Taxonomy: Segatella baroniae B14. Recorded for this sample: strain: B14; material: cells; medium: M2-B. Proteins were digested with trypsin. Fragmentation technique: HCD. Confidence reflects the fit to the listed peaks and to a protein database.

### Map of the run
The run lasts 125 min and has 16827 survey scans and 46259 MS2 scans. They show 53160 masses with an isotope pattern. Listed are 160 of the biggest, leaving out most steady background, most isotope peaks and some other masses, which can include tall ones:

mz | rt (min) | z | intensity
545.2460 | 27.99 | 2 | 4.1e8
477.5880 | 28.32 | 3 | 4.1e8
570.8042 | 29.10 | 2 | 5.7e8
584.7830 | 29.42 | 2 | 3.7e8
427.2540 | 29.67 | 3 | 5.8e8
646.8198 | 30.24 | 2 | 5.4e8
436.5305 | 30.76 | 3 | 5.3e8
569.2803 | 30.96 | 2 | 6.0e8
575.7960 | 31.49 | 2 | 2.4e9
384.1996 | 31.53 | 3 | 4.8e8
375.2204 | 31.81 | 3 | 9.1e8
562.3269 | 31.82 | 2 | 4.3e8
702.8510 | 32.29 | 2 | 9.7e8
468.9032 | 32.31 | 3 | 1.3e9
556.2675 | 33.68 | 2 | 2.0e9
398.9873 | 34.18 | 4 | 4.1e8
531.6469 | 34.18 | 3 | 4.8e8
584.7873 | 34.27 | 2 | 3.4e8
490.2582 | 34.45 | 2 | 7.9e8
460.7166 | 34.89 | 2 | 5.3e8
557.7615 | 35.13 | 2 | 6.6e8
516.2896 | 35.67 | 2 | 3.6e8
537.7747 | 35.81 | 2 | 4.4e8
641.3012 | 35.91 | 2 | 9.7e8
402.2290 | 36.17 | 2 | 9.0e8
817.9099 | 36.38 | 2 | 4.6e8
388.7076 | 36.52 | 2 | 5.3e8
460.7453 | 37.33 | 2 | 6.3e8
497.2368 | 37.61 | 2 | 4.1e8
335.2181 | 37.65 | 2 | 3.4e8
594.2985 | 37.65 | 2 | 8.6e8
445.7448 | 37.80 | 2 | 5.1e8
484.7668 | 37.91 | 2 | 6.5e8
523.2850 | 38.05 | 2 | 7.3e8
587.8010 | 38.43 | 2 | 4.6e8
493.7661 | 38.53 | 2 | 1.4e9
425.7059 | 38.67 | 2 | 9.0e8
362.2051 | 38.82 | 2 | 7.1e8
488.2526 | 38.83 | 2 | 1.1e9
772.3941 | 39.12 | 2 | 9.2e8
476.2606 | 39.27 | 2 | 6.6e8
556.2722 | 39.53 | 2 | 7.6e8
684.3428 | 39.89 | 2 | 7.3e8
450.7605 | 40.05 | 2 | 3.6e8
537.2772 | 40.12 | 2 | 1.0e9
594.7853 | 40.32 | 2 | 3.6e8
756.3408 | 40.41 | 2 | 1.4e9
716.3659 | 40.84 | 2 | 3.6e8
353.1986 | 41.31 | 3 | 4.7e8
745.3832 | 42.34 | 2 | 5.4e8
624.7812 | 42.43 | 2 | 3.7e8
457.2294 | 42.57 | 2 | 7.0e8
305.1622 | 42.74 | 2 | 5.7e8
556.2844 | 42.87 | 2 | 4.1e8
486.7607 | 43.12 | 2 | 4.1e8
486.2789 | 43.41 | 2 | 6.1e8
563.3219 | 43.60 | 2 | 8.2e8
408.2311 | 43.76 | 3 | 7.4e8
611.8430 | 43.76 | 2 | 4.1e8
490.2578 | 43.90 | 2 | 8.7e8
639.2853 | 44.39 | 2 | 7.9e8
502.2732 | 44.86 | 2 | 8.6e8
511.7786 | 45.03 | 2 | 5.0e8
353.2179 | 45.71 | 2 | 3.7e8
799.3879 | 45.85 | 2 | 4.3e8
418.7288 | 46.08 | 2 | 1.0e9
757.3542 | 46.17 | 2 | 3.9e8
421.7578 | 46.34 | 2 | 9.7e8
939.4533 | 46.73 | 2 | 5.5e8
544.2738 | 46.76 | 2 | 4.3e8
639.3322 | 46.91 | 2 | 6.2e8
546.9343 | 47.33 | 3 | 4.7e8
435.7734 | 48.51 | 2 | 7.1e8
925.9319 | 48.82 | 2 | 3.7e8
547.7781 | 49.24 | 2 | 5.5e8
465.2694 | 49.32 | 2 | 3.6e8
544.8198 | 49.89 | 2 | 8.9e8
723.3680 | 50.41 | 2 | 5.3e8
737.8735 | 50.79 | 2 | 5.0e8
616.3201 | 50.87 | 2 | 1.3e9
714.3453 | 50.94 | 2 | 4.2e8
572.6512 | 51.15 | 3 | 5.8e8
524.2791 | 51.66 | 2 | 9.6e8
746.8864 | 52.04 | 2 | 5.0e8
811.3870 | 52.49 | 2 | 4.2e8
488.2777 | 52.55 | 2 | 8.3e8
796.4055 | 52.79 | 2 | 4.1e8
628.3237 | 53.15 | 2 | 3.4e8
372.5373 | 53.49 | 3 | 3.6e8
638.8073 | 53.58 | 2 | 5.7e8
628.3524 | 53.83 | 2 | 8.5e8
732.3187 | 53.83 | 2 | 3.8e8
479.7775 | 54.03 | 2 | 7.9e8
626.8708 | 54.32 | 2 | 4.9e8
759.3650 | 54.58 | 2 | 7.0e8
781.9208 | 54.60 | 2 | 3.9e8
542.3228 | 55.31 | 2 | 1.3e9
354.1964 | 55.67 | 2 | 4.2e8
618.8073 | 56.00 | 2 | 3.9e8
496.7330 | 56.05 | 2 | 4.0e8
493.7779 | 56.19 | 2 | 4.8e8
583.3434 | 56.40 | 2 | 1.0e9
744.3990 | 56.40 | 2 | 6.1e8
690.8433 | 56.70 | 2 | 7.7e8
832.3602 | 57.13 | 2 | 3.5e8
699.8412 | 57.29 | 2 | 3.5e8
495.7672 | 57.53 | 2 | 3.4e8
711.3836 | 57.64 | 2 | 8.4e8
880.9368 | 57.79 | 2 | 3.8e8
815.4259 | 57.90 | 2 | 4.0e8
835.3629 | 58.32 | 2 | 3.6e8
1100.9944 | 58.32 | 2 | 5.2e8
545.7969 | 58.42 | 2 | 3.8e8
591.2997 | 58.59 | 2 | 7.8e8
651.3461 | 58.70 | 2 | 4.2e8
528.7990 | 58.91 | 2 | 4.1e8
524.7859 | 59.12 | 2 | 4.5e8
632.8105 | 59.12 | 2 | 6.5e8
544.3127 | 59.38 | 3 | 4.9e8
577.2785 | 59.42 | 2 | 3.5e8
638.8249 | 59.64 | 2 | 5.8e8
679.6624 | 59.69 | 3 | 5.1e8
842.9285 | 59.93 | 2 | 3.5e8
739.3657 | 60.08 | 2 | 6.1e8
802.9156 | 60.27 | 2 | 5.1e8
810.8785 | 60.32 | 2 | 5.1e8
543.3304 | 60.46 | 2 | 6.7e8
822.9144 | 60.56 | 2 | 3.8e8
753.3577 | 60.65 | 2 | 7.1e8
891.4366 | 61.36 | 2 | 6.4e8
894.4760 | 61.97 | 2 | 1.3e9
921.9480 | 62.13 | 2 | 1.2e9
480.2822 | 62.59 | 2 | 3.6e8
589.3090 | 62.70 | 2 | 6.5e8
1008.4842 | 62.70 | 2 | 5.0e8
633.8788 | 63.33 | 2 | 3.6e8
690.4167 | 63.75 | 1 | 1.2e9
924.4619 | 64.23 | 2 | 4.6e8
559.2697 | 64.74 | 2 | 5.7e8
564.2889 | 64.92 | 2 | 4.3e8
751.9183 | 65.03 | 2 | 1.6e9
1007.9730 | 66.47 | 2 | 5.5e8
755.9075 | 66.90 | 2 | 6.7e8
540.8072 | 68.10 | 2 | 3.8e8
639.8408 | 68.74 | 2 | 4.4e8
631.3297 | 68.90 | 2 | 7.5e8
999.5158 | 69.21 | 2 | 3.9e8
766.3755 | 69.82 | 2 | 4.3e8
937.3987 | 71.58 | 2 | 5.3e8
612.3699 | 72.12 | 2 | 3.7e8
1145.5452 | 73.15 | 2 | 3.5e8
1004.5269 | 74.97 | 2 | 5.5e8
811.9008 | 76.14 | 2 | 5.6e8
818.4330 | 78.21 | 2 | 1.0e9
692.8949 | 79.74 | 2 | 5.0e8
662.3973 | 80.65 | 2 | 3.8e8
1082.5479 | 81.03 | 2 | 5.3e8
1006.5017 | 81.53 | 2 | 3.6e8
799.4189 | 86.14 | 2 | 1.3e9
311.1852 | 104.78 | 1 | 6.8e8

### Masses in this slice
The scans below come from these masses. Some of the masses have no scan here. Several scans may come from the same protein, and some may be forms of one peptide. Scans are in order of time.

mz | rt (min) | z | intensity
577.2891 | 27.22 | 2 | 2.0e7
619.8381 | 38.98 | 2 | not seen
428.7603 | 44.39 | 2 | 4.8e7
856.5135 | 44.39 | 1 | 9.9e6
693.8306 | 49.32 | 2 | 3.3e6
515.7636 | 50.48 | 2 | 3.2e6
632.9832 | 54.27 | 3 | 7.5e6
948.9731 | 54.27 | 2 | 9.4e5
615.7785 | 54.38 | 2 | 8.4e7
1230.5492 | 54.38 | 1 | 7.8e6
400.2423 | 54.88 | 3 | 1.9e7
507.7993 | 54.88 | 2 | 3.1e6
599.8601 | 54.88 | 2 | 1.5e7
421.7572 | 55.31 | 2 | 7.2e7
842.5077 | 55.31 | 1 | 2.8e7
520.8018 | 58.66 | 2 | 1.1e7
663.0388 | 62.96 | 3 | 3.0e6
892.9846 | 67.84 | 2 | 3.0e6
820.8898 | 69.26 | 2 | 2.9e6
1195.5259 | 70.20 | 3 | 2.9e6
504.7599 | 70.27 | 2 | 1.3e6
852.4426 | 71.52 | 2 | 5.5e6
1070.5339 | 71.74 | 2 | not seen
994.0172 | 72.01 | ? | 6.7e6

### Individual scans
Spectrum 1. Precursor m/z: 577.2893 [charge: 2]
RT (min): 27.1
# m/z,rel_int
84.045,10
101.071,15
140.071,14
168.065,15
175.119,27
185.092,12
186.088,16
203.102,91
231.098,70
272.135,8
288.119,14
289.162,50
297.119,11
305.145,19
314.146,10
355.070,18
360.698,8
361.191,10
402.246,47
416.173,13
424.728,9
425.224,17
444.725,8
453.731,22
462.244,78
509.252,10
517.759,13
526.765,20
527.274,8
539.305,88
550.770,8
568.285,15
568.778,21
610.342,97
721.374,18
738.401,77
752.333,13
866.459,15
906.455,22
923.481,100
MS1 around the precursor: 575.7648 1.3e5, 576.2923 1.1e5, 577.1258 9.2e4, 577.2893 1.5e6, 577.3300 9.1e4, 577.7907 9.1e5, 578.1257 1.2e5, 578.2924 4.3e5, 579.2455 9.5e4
Interpretation: none found

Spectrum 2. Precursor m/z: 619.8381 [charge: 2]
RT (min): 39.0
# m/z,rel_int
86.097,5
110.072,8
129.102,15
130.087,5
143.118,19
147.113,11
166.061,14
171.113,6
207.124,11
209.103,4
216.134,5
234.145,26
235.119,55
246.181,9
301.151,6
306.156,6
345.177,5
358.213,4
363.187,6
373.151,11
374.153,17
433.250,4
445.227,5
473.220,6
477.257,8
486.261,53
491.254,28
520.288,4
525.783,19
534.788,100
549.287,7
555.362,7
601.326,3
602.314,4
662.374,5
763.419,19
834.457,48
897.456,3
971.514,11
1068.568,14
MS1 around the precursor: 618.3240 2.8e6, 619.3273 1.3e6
Interpretation: AVPHATLSVESK
Chance of being right: 99%
Peaks accounted for: {"L/I immonium": 86.097, "H immonium": 110.072, "y1-H2O": 129.102, "y1-NH3": 130.087, "a2": 143.118, "y1": 147.113, "b2": 171.113, "int PH-CO": 207.124, "int HA": 209.103, "y2-H2O": 216.134, "y2": 234.145, "int PH": 235.119, "int PHA": 306.156, "y3-H2O": 345.177, "y3": 363.187, "y4-NH3": 445.227, "y9-H2O++": 477.257, "y9++": 486.261, "int PHATL": 520.288, "y10-H2O++": 525.783, "y10++": 534.788, "y5": 549.287, "y6": 662.374, "y7": 763.419, "y8": 834.457, "y9": 971.514, "y10": 1068.568}

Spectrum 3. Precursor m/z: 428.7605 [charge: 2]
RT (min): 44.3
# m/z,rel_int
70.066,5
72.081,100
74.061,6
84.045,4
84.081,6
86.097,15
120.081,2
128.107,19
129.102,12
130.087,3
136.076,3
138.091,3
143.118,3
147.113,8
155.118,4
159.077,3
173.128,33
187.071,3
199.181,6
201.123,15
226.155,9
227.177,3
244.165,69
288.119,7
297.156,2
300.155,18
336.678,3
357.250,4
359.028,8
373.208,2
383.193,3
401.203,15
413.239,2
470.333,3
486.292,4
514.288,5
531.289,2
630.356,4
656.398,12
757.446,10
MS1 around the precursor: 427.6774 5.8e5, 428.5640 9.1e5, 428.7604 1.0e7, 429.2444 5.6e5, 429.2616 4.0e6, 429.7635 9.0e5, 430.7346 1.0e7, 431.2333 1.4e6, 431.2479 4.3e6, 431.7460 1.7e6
Interpretation: VTGELIPK
Chance of being right: 99%
Peaks accounted for: {"P immonium": 70.066, "V immonium": 72.081, "T immonium": 74.061, "E-H2O immonium": 84.045, "K-NH3 immonium": 84.081, "L/I immonium": 86.097, "y1-H2O": 129.102, "y1-NH3": 130.087, "y1": 147.113, "int TG": 159.077, "a2": 173.128, "int GE": 187.071, "int LI-CO": 199.181, "b2": 201.123, "y2-H2O": 226.155, "int LI": 227.177, "y2": 244.165, "int TGE": 288.119, "int GEL": 300.155, "y3": 357.250, "int TGEL": 401.203, "int GELI": 413.239, "y4": 470.333, "y6": 656.398, "y7": 757.446}

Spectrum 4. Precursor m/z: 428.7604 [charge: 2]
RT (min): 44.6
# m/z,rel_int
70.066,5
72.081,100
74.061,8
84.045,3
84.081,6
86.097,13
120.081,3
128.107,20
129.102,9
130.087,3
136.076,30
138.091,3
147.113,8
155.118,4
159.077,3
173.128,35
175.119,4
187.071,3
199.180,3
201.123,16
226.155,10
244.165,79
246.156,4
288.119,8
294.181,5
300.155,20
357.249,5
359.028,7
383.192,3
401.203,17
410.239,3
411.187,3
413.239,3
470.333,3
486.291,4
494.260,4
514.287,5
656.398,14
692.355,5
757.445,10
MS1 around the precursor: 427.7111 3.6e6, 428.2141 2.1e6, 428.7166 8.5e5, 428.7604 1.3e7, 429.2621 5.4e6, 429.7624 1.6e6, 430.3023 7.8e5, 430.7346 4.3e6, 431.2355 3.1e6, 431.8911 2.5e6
Same precursor as scan 3 and at about the same time. The peaks in common include scan 3's b2, y1, y2, y3, y4, y6 and y7.
Interpretation: VTGELIPK
Chance of being right: 99%
Peaks accounted for: {"P immonium": 70.066, "V immonium": 72.081, "T immonium": 74.061, "E-H2O immonium": 84.045, "K-NH3 immonium": 84.081, "L/I immonium": 86.097, "y1-H2O": 129.102, "y1-NH3": 130.087, "y1": 147.113, "int TG": 159.077, "a2": 173.128, "int GE": 187.071, "b2": 201.123, "y2-H2O": 226.155, "y2": 244.165, "int TGE": 288.119, "int GEL": 300.155, "y3": 357.249, "int TGEL": 401.203, "int GELI": 413.239, "y4": 470.333, "y6": 656.398, "y7": 757.445}

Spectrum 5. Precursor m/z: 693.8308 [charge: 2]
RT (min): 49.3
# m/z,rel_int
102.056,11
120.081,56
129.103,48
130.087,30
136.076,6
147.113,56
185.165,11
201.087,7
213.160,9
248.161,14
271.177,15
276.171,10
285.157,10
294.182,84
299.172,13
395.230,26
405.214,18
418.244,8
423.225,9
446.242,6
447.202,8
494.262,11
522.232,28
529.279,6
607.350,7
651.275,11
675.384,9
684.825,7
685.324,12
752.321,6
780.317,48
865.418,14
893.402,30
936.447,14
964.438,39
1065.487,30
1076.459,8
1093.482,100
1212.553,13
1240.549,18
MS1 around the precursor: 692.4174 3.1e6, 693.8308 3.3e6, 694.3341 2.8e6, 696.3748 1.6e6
Interpretation: RYSDEELAEFK
Chance of being right: 99%
Peaks accounted for: {"E immonium": 102.056, "F immonium": 120.081, "y1-H2O": 129.103, "y1-NH3": 130.087, "Y immonium": 136.076, "y1": 147.113, "int AE": 201.087, "y2-H2O": 276.171, "y2": 294.182, "y3-H2O": 405.214, "y3": 423.225, "b7++": 447.202, "y4": 494.262, "b4": 522.232, "y5": 607.350, "b5": 651.275, "p-H2O++": 684.825, "p-NH3++": 685.324, "a6": 752.321, "b6": 780.317, "b7": 893.402, "a8": 936.447, "b8": 964.438, "a9": 1065.487, "b9-NH3": 1076.459, "b9": 1093.482, "y10-H2O": 1212.553, "b10": 1240.549}

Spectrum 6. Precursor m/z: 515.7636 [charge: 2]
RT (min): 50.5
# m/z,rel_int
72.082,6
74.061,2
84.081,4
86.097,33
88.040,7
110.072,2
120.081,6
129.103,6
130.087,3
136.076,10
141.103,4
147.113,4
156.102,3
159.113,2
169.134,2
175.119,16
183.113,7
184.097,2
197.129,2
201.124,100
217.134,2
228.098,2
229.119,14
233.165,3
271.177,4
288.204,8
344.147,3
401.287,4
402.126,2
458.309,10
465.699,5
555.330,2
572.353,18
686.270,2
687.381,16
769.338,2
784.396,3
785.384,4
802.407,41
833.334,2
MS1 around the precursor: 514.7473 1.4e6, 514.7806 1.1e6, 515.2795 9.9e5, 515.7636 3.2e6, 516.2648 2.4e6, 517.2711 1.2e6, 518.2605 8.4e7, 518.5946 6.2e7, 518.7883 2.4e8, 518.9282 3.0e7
Interpretation: DLDDNGIIR
Chance of being right: 99%
Peaks accounted for: {"L/I immonium": 86.097, "a1": 88.040, "y1": 175.119, "a2": 201.124, "b2": 229.119, "y2-NH3": 271.177, "y2": 288.204, "b3": 344.147, "y3": 401.287, "int DDNG": 402.126, "y4": 458.309, "y5-NH3": 555.330, "y5": 572.353, "y6": 687.381, "y7-H2O": 784.396, "y7-NH3": 785.384, "y7": 802.407}

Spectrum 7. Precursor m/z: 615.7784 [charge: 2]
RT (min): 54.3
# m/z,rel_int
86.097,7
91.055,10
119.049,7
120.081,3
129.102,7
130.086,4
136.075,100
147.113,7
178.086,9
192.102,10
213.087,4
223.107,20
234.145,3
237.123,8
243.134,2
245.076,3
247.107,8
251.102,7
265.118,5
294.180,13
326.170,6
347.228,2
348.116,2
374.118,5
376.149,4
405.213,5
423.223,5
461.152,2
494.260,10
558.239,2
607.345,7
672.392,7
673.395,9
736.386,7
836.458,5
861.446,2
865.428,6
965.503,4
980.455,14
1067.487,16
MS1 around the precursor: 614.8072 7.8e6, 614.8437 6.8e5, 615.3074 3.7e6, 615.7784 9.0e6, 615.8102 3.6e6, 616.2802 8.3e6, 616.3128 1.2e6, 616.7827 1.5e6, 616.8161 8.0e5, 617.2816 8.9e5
Relative to scan 5, the neutral mass is about 156.10 Da lighter. Shared peaks include scan 5's y1, y2, y3, y4 and y5.
Interpretation: YSDEELAEFK
Chance of being right: 99%
Peaks accounted for: {"L/I immonium": 86.097, "F immonium": 120.081, "y1-H2O": 129.102, "y1-NH3": 130.086, "Y immonium": 136.075, "y1": 147.113, "a2": 223.107, "int EL": 243.134, "int DE": 245.076, "b2": 251.102, "y2": 294.180, "b3-H2O": 348.116, "int DEE": 374.118, "y3-H2O": 405.213, "y3": 423.223, "int SDEE": 461.152, "y4": 494.260, "y5": 607.345, "y6": 736.386, "y7": 865.428, "y8": 980.455, "y9": 1067.487}

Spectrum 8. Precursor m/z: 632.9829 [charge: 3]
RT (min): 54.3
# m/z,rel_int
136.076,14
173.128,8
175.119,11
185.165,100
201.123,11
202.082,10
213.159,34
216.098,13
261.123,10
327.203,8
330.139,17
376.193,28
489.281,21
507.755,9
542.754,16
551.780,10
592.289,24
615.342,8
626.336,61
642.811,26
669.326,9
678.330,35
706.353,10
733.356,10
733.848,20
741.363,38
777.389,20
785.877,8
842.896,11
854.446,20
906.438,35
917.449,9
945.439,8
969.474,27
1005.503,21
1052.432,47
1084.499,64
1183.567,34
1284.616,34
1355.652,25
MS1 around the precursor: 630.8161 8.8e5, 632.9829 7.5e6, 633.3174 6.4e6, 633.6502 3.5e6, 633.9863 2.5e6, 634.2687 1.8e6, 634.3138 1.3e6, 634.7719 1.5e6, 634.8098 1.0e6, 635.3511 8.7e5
Interpretation: LVNSQATVDDIDHLSNR
Chance of being right: 99%
Peaks accounted for: {"int TV-CO": 173.128, "y1": 175.119, "a2": 185.165, "int TV": 201.123, "int NS": 202.082, "b2": 213.159, "int SQ": 216.098, "b3": 327.203, "int NSQ": 330.139, "y3": 376.193, "y4": 489.281, "y9++": 542.754, "y10++": 592.289, "y5": 626.336, "y11++": 642.811, "y12-H2O++": 669.326, "y12++": 678.330, "y13-H2O++": 733.356, "y13-NH3++": 733.848, "y6": 741.363, "y14++": 785.877, "y15++": 842.896, "y7": 854.446, "y8": 969.474, "y9": 1084.499, "y10": 1183.567, "y11": 1284.616, "y12": 1355.652}

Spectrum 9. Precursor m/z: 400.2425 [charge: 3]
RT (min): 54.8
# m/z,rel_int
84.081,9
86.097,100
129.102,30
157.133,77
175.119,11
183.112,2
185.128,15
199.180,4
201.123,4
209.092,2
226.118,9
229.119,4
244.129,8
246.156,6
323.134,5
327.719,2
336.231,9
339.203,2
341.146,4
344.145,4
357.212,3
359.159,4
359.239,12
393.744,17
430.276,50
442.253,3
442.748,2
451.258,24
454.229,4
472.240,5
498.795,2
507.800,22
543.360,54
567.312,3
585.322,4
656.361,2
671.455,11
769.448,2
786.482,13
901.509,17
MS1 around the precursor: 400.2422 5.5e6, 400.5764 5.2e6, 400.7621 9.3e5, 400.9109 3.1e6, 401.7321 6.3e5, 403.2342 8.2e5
Interpretation: AIIDDKLALAR
Chance of being right: 99%
Peaks accounted for: {"K-NH3 immonium": 84.081, "L/I immonium": 86.097, "a2": 157.133, "y1": 175.119, "b2": 185.128, "int ID-CO": 201.123, "int ID": 229.119, "int DK": 244.129, "y2": 246.156, "y6-NH3++": 327.719, "y6++": 336.231, "int IDD": 344.145, "int DKL": 357.212, "y3": 359.239, "y7++": 393.744, "y4": 430.276, "y8-H2O++": 442.253, "y8-NH3++": 442.748, "y8++": 451.258, "int IDDK": 472.240, "y9-H2O++": 498.795, "y9++": 507.800, "y5": 543.360, "b6": 656.361, "y6": 671.455, "b7": 769.448, "y7": 786.482, "y8": 901.509}

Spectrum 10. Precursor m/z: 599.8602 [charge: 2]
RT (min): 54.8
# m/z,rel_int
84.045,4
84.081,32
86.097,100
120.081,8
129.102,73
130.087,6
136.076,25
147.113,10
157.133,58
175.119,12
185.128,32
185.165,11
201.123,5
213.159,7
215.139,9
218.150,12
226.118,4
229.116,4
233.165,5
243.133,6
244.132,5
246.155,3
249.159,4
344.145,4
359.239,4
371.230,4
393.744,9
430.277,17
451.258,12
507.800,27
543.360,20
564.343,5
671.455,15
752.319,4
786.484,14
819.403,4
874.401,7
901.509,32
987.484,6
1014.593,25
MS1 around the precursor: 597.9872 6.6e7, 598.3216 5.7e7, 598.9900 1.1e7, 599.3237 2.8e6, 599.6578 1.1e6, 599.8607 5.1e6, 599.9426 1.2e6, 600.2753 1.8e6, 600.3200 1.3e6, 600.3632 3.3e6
The same neutral mass as scan 9, at another charge and at about the same time. Shared peaks include that scan's y4, y5, y6, y7, y7++, y8, y8++ and y9++.
Interpretation: AIIDDKLALAR
Chance of being right: 99%
Peaks accounted for: {"K-NH3 immonium": 84.081, "L/I immonium": 86.097, "a2": 157.133, "y1": 175.119, "b2": 185.128, "y2": 246.155, "int IDD": 344.145, "y3": 359.239, "y7++": 393.744, "y4": 430.277, "y8++": 451.258, "y9++": 507.800, "y5": 543.360, "y10++": 564.343, "y6": 671.455, "y7": 786.484, "y8": 901.509, "y9": 1014.593}

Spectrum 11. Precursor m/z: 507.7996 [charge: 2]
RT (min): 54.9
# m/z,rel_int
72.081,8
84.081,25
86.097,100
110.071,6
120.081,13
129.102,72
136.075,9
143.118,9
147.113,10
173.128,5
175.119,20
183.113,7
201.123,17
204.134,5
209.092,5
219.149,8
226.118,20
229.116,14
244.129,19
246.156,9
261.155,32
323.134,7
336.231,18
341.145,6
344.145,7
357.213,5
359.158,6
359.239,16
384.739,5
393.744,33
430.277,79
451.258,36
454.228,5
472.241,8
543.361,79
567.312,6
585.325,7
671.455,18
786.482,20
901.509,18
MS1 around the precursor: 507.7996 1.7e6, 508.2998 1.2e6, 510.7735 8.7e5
Relative to scan 9, this peptide measures about 184.12 Da lighter. The two peak together, so the shorter may have broken off the longer in the ion source. Recurring here: scan 9's y4, y5, y6, y6++, y7, y7++, y8 and y8++. Moved by the same mass: that scan's b6 to 472.241 (b4 here), b7 to 585.325 (b5 here).
Interpretation: IDDKLALAR
Chance of being right: 99%
Peaks accounted for: {"K-NH3 immonium": 84.081, "L/I immonium": 86.097, "y1": 175.119, "a2": 201.123, "b2": 229.116, "int DK": 244.129, "y2": 246.156, "y6++": 336.231, "b3": 344.145, "int DKL": 357.213, "int DDK": 359.158, "y3": 359.239, "y7-H2O++": 384.739, "y7++": 393.744, "y4": 430.277, "y8++": 451.258, "b4-H2O": 454.228, "b4": 472.241, "y5": 543.361, "b5-H2O": 567.312, "b5": 585.325, "y6": 671.455, "y7": 786.482, "y8": 901.509}

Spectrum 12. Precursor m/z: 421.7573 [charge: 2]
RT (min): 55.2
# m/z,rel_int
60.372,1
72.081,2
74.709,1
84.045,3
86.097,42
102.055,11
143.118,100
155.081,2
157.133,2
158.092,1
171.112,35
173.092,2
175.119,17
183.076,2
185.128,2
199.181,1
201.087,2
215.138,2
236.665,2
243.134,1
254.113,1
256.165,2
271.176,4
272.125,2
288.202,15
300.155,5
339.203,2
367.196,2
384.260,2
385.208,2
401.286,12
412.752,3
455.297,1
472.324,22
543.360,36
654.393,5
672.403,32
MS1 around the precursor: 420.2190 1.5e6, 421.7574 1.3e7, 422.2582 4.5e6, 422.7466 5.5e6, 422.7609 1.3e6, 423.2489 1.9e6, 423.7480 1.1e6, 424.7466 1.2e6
Interpretation: GLEAALIR
Chance of being right: 99%
Peaks accounted for: {"E-H2O immonium": 84.045, "L/I immonium": 86.097, "E immonium": 102.055, "a2": 143.118, "int AL-CO": 157.133, "y1-NH3": 158.092, "b2": 171.112, "int EA-CO": 173.092, "y1": 175.119, "int EA-H2O": 183.076, "int AL": 185.128, "int EA": 201.087, "int LE-CO": 215.138, "y4++": 236.665, "int LE": 243.134, "int EAA-H2O": 254.113, "int AAL": 256.165, "y2-NH3": 271.176, "int EAA": 272.125, "y2": 288.202, "b3": 300.155, "y3-NH3": 384.260, "int LEAA": 385.208, "y3": 401.286, "p-H2O++": 412.752, "y4-NH3": 455.297, "y4": 472.324, "y5": 543.360, "y6-H2O": 654.393, "y6": 672.403}

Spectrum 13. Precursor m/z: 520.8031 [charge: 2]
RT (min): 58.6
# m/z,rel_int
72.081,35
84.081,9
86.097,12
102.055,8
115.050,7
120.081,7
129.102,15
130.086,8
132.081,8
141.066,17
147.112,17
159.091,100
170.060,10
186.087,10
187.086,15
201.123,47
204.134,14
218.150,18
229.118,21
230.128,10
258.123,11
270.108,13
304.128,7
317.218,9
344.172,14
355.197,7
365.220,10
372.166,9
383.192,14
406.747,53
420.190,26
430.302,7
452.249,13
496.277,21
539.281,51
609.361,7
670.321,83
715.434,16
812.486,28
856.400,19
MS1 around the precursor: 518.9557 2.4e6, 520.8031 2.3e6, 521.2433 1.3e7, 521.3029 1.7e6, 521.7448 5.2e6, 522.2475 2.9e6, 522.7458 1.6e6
Interpretation: VEPGDILIGK
Chance of being right: 99%
Peaks accounted for: {"V immonium": 72.081, "K-NH3 immonium": 84.081, "L/I immonium": 86.097, "E immonium": 102.055, "y1-H2O": 129.102, "y1-NH3": 130.086, "y1": 147.112, "a2": 201.123, "y2": 204.134, "b2": 229.118, "int PGD": 270.108, "y3": 317.218, "a4": 355.197, "b4": 383.192, "y8++": 406.747, "y4": 430.302, "int PGDIL": 496.277, "int PGDILI": 609.361, "y7": 715.434, "y8": 812.486}
Likely also present: GGAWMSSFAK (2+), giving b2 115.050, b3 186.087, y2 218.150, y3 365.220, b4 372.166, y4 452.249, y5 539.281, y6 670.321, y7 856.400

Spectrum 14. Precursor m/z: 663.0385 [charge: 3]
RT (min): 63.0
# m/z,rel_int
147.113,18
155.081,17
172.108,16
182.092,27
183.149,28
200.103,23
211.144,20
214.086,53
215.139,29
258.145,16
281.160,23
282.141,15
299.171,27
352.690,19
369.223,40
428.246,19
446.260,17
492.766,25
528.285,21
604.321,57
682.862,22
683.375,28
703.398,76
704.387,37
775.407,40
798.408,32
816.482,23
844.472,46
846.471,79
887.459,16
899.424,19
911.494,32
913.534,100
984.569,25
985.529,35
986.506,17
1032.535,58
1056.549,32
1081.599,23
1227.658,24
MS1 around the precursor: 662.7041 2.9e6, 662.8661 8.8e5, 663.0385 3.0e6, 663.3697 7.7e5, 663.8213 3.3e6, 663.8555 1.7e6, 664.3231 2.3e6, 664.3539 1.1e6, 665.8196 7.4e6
Interpretation: QAVPLLHNEAPIVGTGLEK via the M+1 peak
Chance of being right: 99%
Peaks accounted for: {"y1": 147.113, "a2": 172.108, "b2-H2O": 182.092, "int PL-CO": 183.149, "b2": 200.103, "int PL": 211.144, "y2-H2O": 258.145, "b3-H2O": 281.160, "b3-NH3": 282.141, "b3": 299.171, "y4-H2O": 428.246, "y4": 446.260, "b9-H2O++": 492.766, "b10-H2O++": 528.285, "y13++": 682.862, "b13-NH3++": 683.375, "y7": 703.398, "y8": 816.482, "y16++": 844.472, "b18-H2O++": 911.494, "y9": 913.534, "y10": 984.569, "b10-NH3": 1056.549, "y12": 1227.658}

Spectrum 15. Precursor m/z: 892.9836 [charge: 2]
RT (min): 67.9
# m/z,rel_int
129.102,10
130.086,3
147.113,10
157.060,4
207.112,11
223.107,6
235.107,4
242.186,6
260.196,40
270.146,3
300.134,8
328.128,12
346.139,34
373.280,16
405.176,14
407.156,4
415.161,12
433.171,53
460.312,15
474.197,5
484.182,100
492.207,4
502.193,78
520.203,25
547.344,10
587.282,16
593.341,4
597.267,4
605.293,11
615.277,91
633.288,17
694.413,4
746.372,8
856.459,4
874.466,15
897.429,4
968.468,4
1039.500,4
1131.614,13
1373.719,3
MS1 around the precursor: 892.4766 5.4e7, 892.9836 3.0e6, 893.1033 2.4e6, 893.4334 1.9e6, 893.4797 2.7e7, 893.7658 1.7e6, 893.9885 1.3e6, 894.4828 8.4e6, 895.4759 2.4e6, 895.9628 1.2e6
Interpretation: IIGQGNAPLNVDGTFIR
Chance of being right: 60%
Peaks accounted for: {"y5": 593.341, "y10": 1131.614, "y13": 1373.719}

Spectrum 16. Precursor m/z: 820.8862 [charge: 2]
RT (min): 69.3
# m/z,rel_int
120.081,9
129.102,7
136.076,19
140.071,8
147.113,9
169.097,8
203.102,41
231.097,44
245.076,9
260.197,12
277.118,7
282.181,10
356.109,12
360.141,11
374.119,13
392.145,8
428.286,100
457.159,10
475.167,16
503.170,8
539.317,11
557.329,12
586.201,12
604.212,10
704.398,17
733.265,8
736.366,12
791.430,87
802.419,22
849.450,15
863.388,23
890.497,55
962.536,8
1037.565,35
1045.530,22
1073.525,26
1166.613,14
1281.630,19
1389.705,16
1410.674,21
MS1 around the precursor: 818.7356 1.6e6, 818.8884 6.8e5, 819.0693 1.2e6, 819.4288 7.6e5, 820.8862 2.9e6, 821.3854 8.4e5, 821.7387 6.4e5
Interpretation: TEEDEFVSFEPALK
Chance of being right: 99%
Peaks accounted for: {"F immonium": 120.081, "y1-H2O": 129.102, "y1": 147.113, "int PA": 169.097, "a2": 203.102, "b2": 231.097, "int ED": 245.076, "y2": 260.197, "int EF": 277.118, "int PAL": 282.181, "int EED-H2O": 356.109, "b3": 360.141, "int EED": 374.119, "int DEF": 392.145, "y4": 428.286, "b4-H2O": 457.159, "b4": 475.167, "y5-H2O": 539.317, "y5": 557.329, "b5-H2O": 586.201, "b5": 604.212, "y6": 704.398, "b6-H2O": 733.265, "y7": 791.430, "y8": 890.497, "y9": 1037.565, "y10": 1166.613, "y11": 1281.630, "y12": 1410.674}

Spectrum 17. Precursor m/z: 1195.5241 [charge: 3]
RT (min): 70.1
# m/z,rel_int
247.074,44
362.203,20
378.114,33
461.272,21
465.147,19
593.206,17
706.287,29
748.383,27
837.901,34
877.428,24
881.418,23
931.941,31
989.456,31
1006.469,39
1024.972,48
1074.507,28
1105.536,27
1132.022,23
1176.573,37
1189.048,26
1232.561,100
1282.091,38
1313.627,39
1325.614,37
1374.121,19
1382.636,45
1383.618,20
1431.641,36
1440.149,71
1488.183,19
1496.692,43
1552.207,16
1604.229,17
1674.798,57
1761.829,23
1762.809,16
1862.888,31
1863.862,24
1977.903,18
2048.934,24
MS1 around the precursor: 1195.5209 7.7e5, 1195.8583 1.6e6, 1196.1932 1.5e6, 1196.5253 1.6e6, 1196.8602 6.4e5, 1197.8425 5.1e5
Interpretation: DMMSQLDNSVSNDVADTSPTYHAVEEGTEVQSK
Chance of being right: 99%
Peaks accounted for: {"b2": 247.074, "y3": 362.203, "b3": 378.114, "y4": 461.272, "b4": 465.147, "b5": 593.206, "b6": 706.287, "y7": 748.383, "y15++": 837.901, "y8": 877.428, "y16++": 881.418, "y17++": 931.941, "y18++": 989.456, "y9": 1006.469, "y19++": 1024.972, "y20++": 1074.507, "y10": 1105.536, "y21++": 1132.022, "y11": 1176.573, "y22++": 1189.048, "y23++": 1232.561, "y24++": 1282.091, "y12": 1313.627, "y25++": 1325.614, "y26-NH3++": 1374.121, "y26++": 1382.636, "y27-NH3++": 1431.641, "y27++": 1440.149, "y28-NH3++": 1488.183, "y28++": 1496.692, "y29-NH3++": 1552.207, "y30++": 1604.229, "y15": 1674.798, "y16": 1761.829, "y17": 1862.888, "y18": 1977.903, "y19": 2048.934}

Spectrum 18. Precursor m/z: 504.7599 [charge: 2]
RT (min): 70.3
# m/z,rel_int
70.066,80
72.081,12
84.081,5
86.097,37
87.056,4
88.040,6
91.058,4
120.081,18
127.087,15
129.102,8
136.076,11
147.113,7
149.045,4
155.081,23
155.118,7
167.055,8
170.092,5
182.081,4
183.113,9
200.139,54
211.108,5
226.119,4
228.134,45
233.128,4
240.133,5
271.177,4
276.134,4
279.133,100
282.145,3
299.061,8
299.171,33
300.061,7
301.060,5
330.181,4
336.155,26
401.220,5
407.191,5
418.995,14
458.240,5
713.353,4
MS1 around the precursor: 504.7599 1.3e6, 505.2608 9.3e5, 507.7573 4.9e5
Interpretation: unassigned

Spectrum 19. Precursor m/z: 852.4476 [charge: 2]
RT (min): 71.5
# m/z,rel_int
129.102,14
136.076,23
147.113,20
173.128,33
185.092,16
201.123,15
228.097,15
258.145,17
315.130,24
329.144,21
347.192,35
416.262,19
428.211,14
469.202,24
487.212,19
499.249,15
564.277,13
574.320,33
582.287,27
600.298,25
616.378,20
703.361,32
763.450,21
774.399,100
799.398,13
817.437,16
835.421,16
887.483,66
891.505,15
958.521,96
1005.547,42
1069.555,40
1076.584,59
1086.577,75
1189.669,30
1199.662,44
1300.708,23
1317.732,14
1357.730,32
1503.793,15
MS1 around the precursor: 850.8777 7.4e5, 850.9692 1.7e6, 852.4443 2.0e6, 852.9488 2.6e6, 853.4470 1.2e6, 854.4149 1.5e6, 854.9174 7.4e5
Interpretation: TVGEQLANQFSIGLAR
Chance of being right: 90%
Peaks accounted for: {"a2": 173.128, "b2": 201.123, "b3": 258.145, "int GEQ": 315.130, "y4": 416.262, "int GEQL": 428.211, "y6": 616.378, "y7": 763.450, "y8": 891.505, "y9": 1005.547, "y10": 1076.584, "y11": 1189.669, "y12-NH3": 1300.708, "y12": 1317.732, "y14": 1503.793}

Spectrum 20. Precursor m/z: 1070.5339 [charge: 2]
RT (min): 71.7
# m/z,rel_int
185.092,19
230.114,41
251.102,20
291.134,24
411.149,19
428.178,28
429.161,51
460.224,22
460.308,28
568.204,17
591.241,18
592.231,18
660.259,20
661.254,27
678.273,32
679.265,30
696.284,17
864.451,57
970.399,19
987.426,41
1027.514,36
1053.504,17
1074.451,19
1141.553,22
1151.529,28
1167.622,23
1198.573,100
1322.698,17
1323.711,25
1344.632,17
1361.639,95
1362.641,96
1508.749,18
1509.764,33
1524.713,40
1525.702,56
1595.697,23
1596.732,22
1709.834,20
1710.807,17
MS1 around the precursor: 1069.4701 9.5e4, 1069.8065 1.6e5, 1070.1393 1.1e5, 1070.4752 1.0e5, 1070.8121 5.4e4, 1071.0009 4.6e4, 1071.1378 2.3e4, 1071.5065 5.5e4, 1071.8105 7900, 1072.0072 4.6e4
Interpretation: TQVTAEGEGVIDYVDATTIR via the M+2 peak
Chance of being right: 50%
Peaks accounted for: {"b2": 230.114, "y9": 1053.504, "y12": 1322.698, "y12 M+1": 1323.711, "y14": 1508.749, "y14 M+1": 1509.764}

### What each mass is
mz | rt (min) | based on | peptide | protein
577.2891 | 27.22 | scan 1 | unlabelled | -
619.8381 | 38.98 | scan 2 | AVPHATLSVESK | Putative DnaK suppressor protein (D8DWL0)
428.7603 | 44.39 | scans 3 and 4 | VTGELIPK | Putative DnaK suppressor protein (D8DWL0)
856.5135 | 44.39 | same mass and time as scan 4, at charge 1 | VTGELIPK | Putative DnaK suppressor protein (D8DWL0)
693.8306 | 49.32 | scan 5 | RYSDEELAEFK | Putative DnaK suppressor protein (D8DWL0)
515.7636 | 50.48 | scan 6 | DLDDNGIIR | DNA-directed RNA polymerase (D8E069)
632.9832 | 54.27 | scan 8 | LVNSQATVDDIDHLSNR | DNA-directed RNA polymerase (D8E069)
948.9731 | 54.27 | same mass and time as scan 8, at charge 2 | LVNSQATVDDIDHLSNR | DNA-directed RNA polymerase (D8E069)
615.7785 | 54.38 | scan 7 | YSDEELAEFK | Putative DnaK suppressor protein (D8DWL0)
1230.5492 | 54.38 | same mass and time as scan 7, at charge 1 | YSDEELAEFK | Putative DnaK suppressor protein (D8DWL0)
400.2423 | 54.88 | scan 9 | AIIDDKLALAR | Putative DnaK suppressor protein (D8DWL0)
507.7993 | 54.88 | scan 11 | IDDKLALAR | Putative DnaK suppressor protein (D8DWL0)
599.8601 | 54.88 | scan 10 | AIIDDKLALAR | Putative DnaK suppressor protein (D8DWL0)
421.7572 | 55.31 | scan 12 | GLEAALIR | Putative DnaK suppressor protein (D8DWL0)
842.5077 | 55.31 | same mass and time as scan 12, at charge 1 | GLEAALIR | Putative DnaK suppressor protein (D8DWL0)
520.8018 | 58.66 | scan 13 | VEPGDILIGK | DNA-directed RNA polymerase (D8E069)
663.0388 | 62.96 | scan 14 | QAVPLLHNEAPIVGTGLEK via the M+1 peak | DNA-directed RNA polymerase (D8E069)
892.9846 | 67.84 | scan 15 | IIGQGNAPLNVDGTFIR (uncertain) | DNA-directed RNA polymerase (D8E069), if the peptide is right
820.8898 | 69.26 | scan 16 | TEEDEFVSFEPALK | DNA-directed RNA polymerase (D8E069)
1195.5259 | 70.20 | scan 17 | DMMSQLDNSVSNDVADTSPTYHAVEEGTEVQSK | Putative DnaK suppressor protein (D8DWL0)
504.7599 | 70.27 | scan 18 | unlabelled | -
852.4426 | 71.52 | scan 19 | TVGEQLANQFSIGLAR | DNA-directed RNA polymerase (D8E069)
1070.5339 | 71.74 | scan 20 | TQVTAEGEGVIDYVDATTIR via the M+2 peak (uncertain) | DNA-directed RNA polymerase (D8E069), if the peptide is right
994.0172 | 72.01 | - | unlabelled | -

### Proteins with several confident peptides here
- Scans 2, 3, 4, 5, 7, 9, 10, 11, 12 and 17: 8 peptides of Putative DnaK suppressor protein (PBR_2044, D8DWL0, Segatella baroniae). These scans cover residues 7-28, 33-65, 81-88, 99-106 and 111-122 of its 127 residues.
- Scans 6, 8, 13, 14, 16 and 19: 6 peptides of DNA-directed RNA polymerase (rpoB_2, D8E069, Segatella baroniae). These scans cover residues 21-37, 41-56, 277-295, 328-341, 456-464 and 469-478 of its 541 residues. Scans 15 and 20 may belong here too.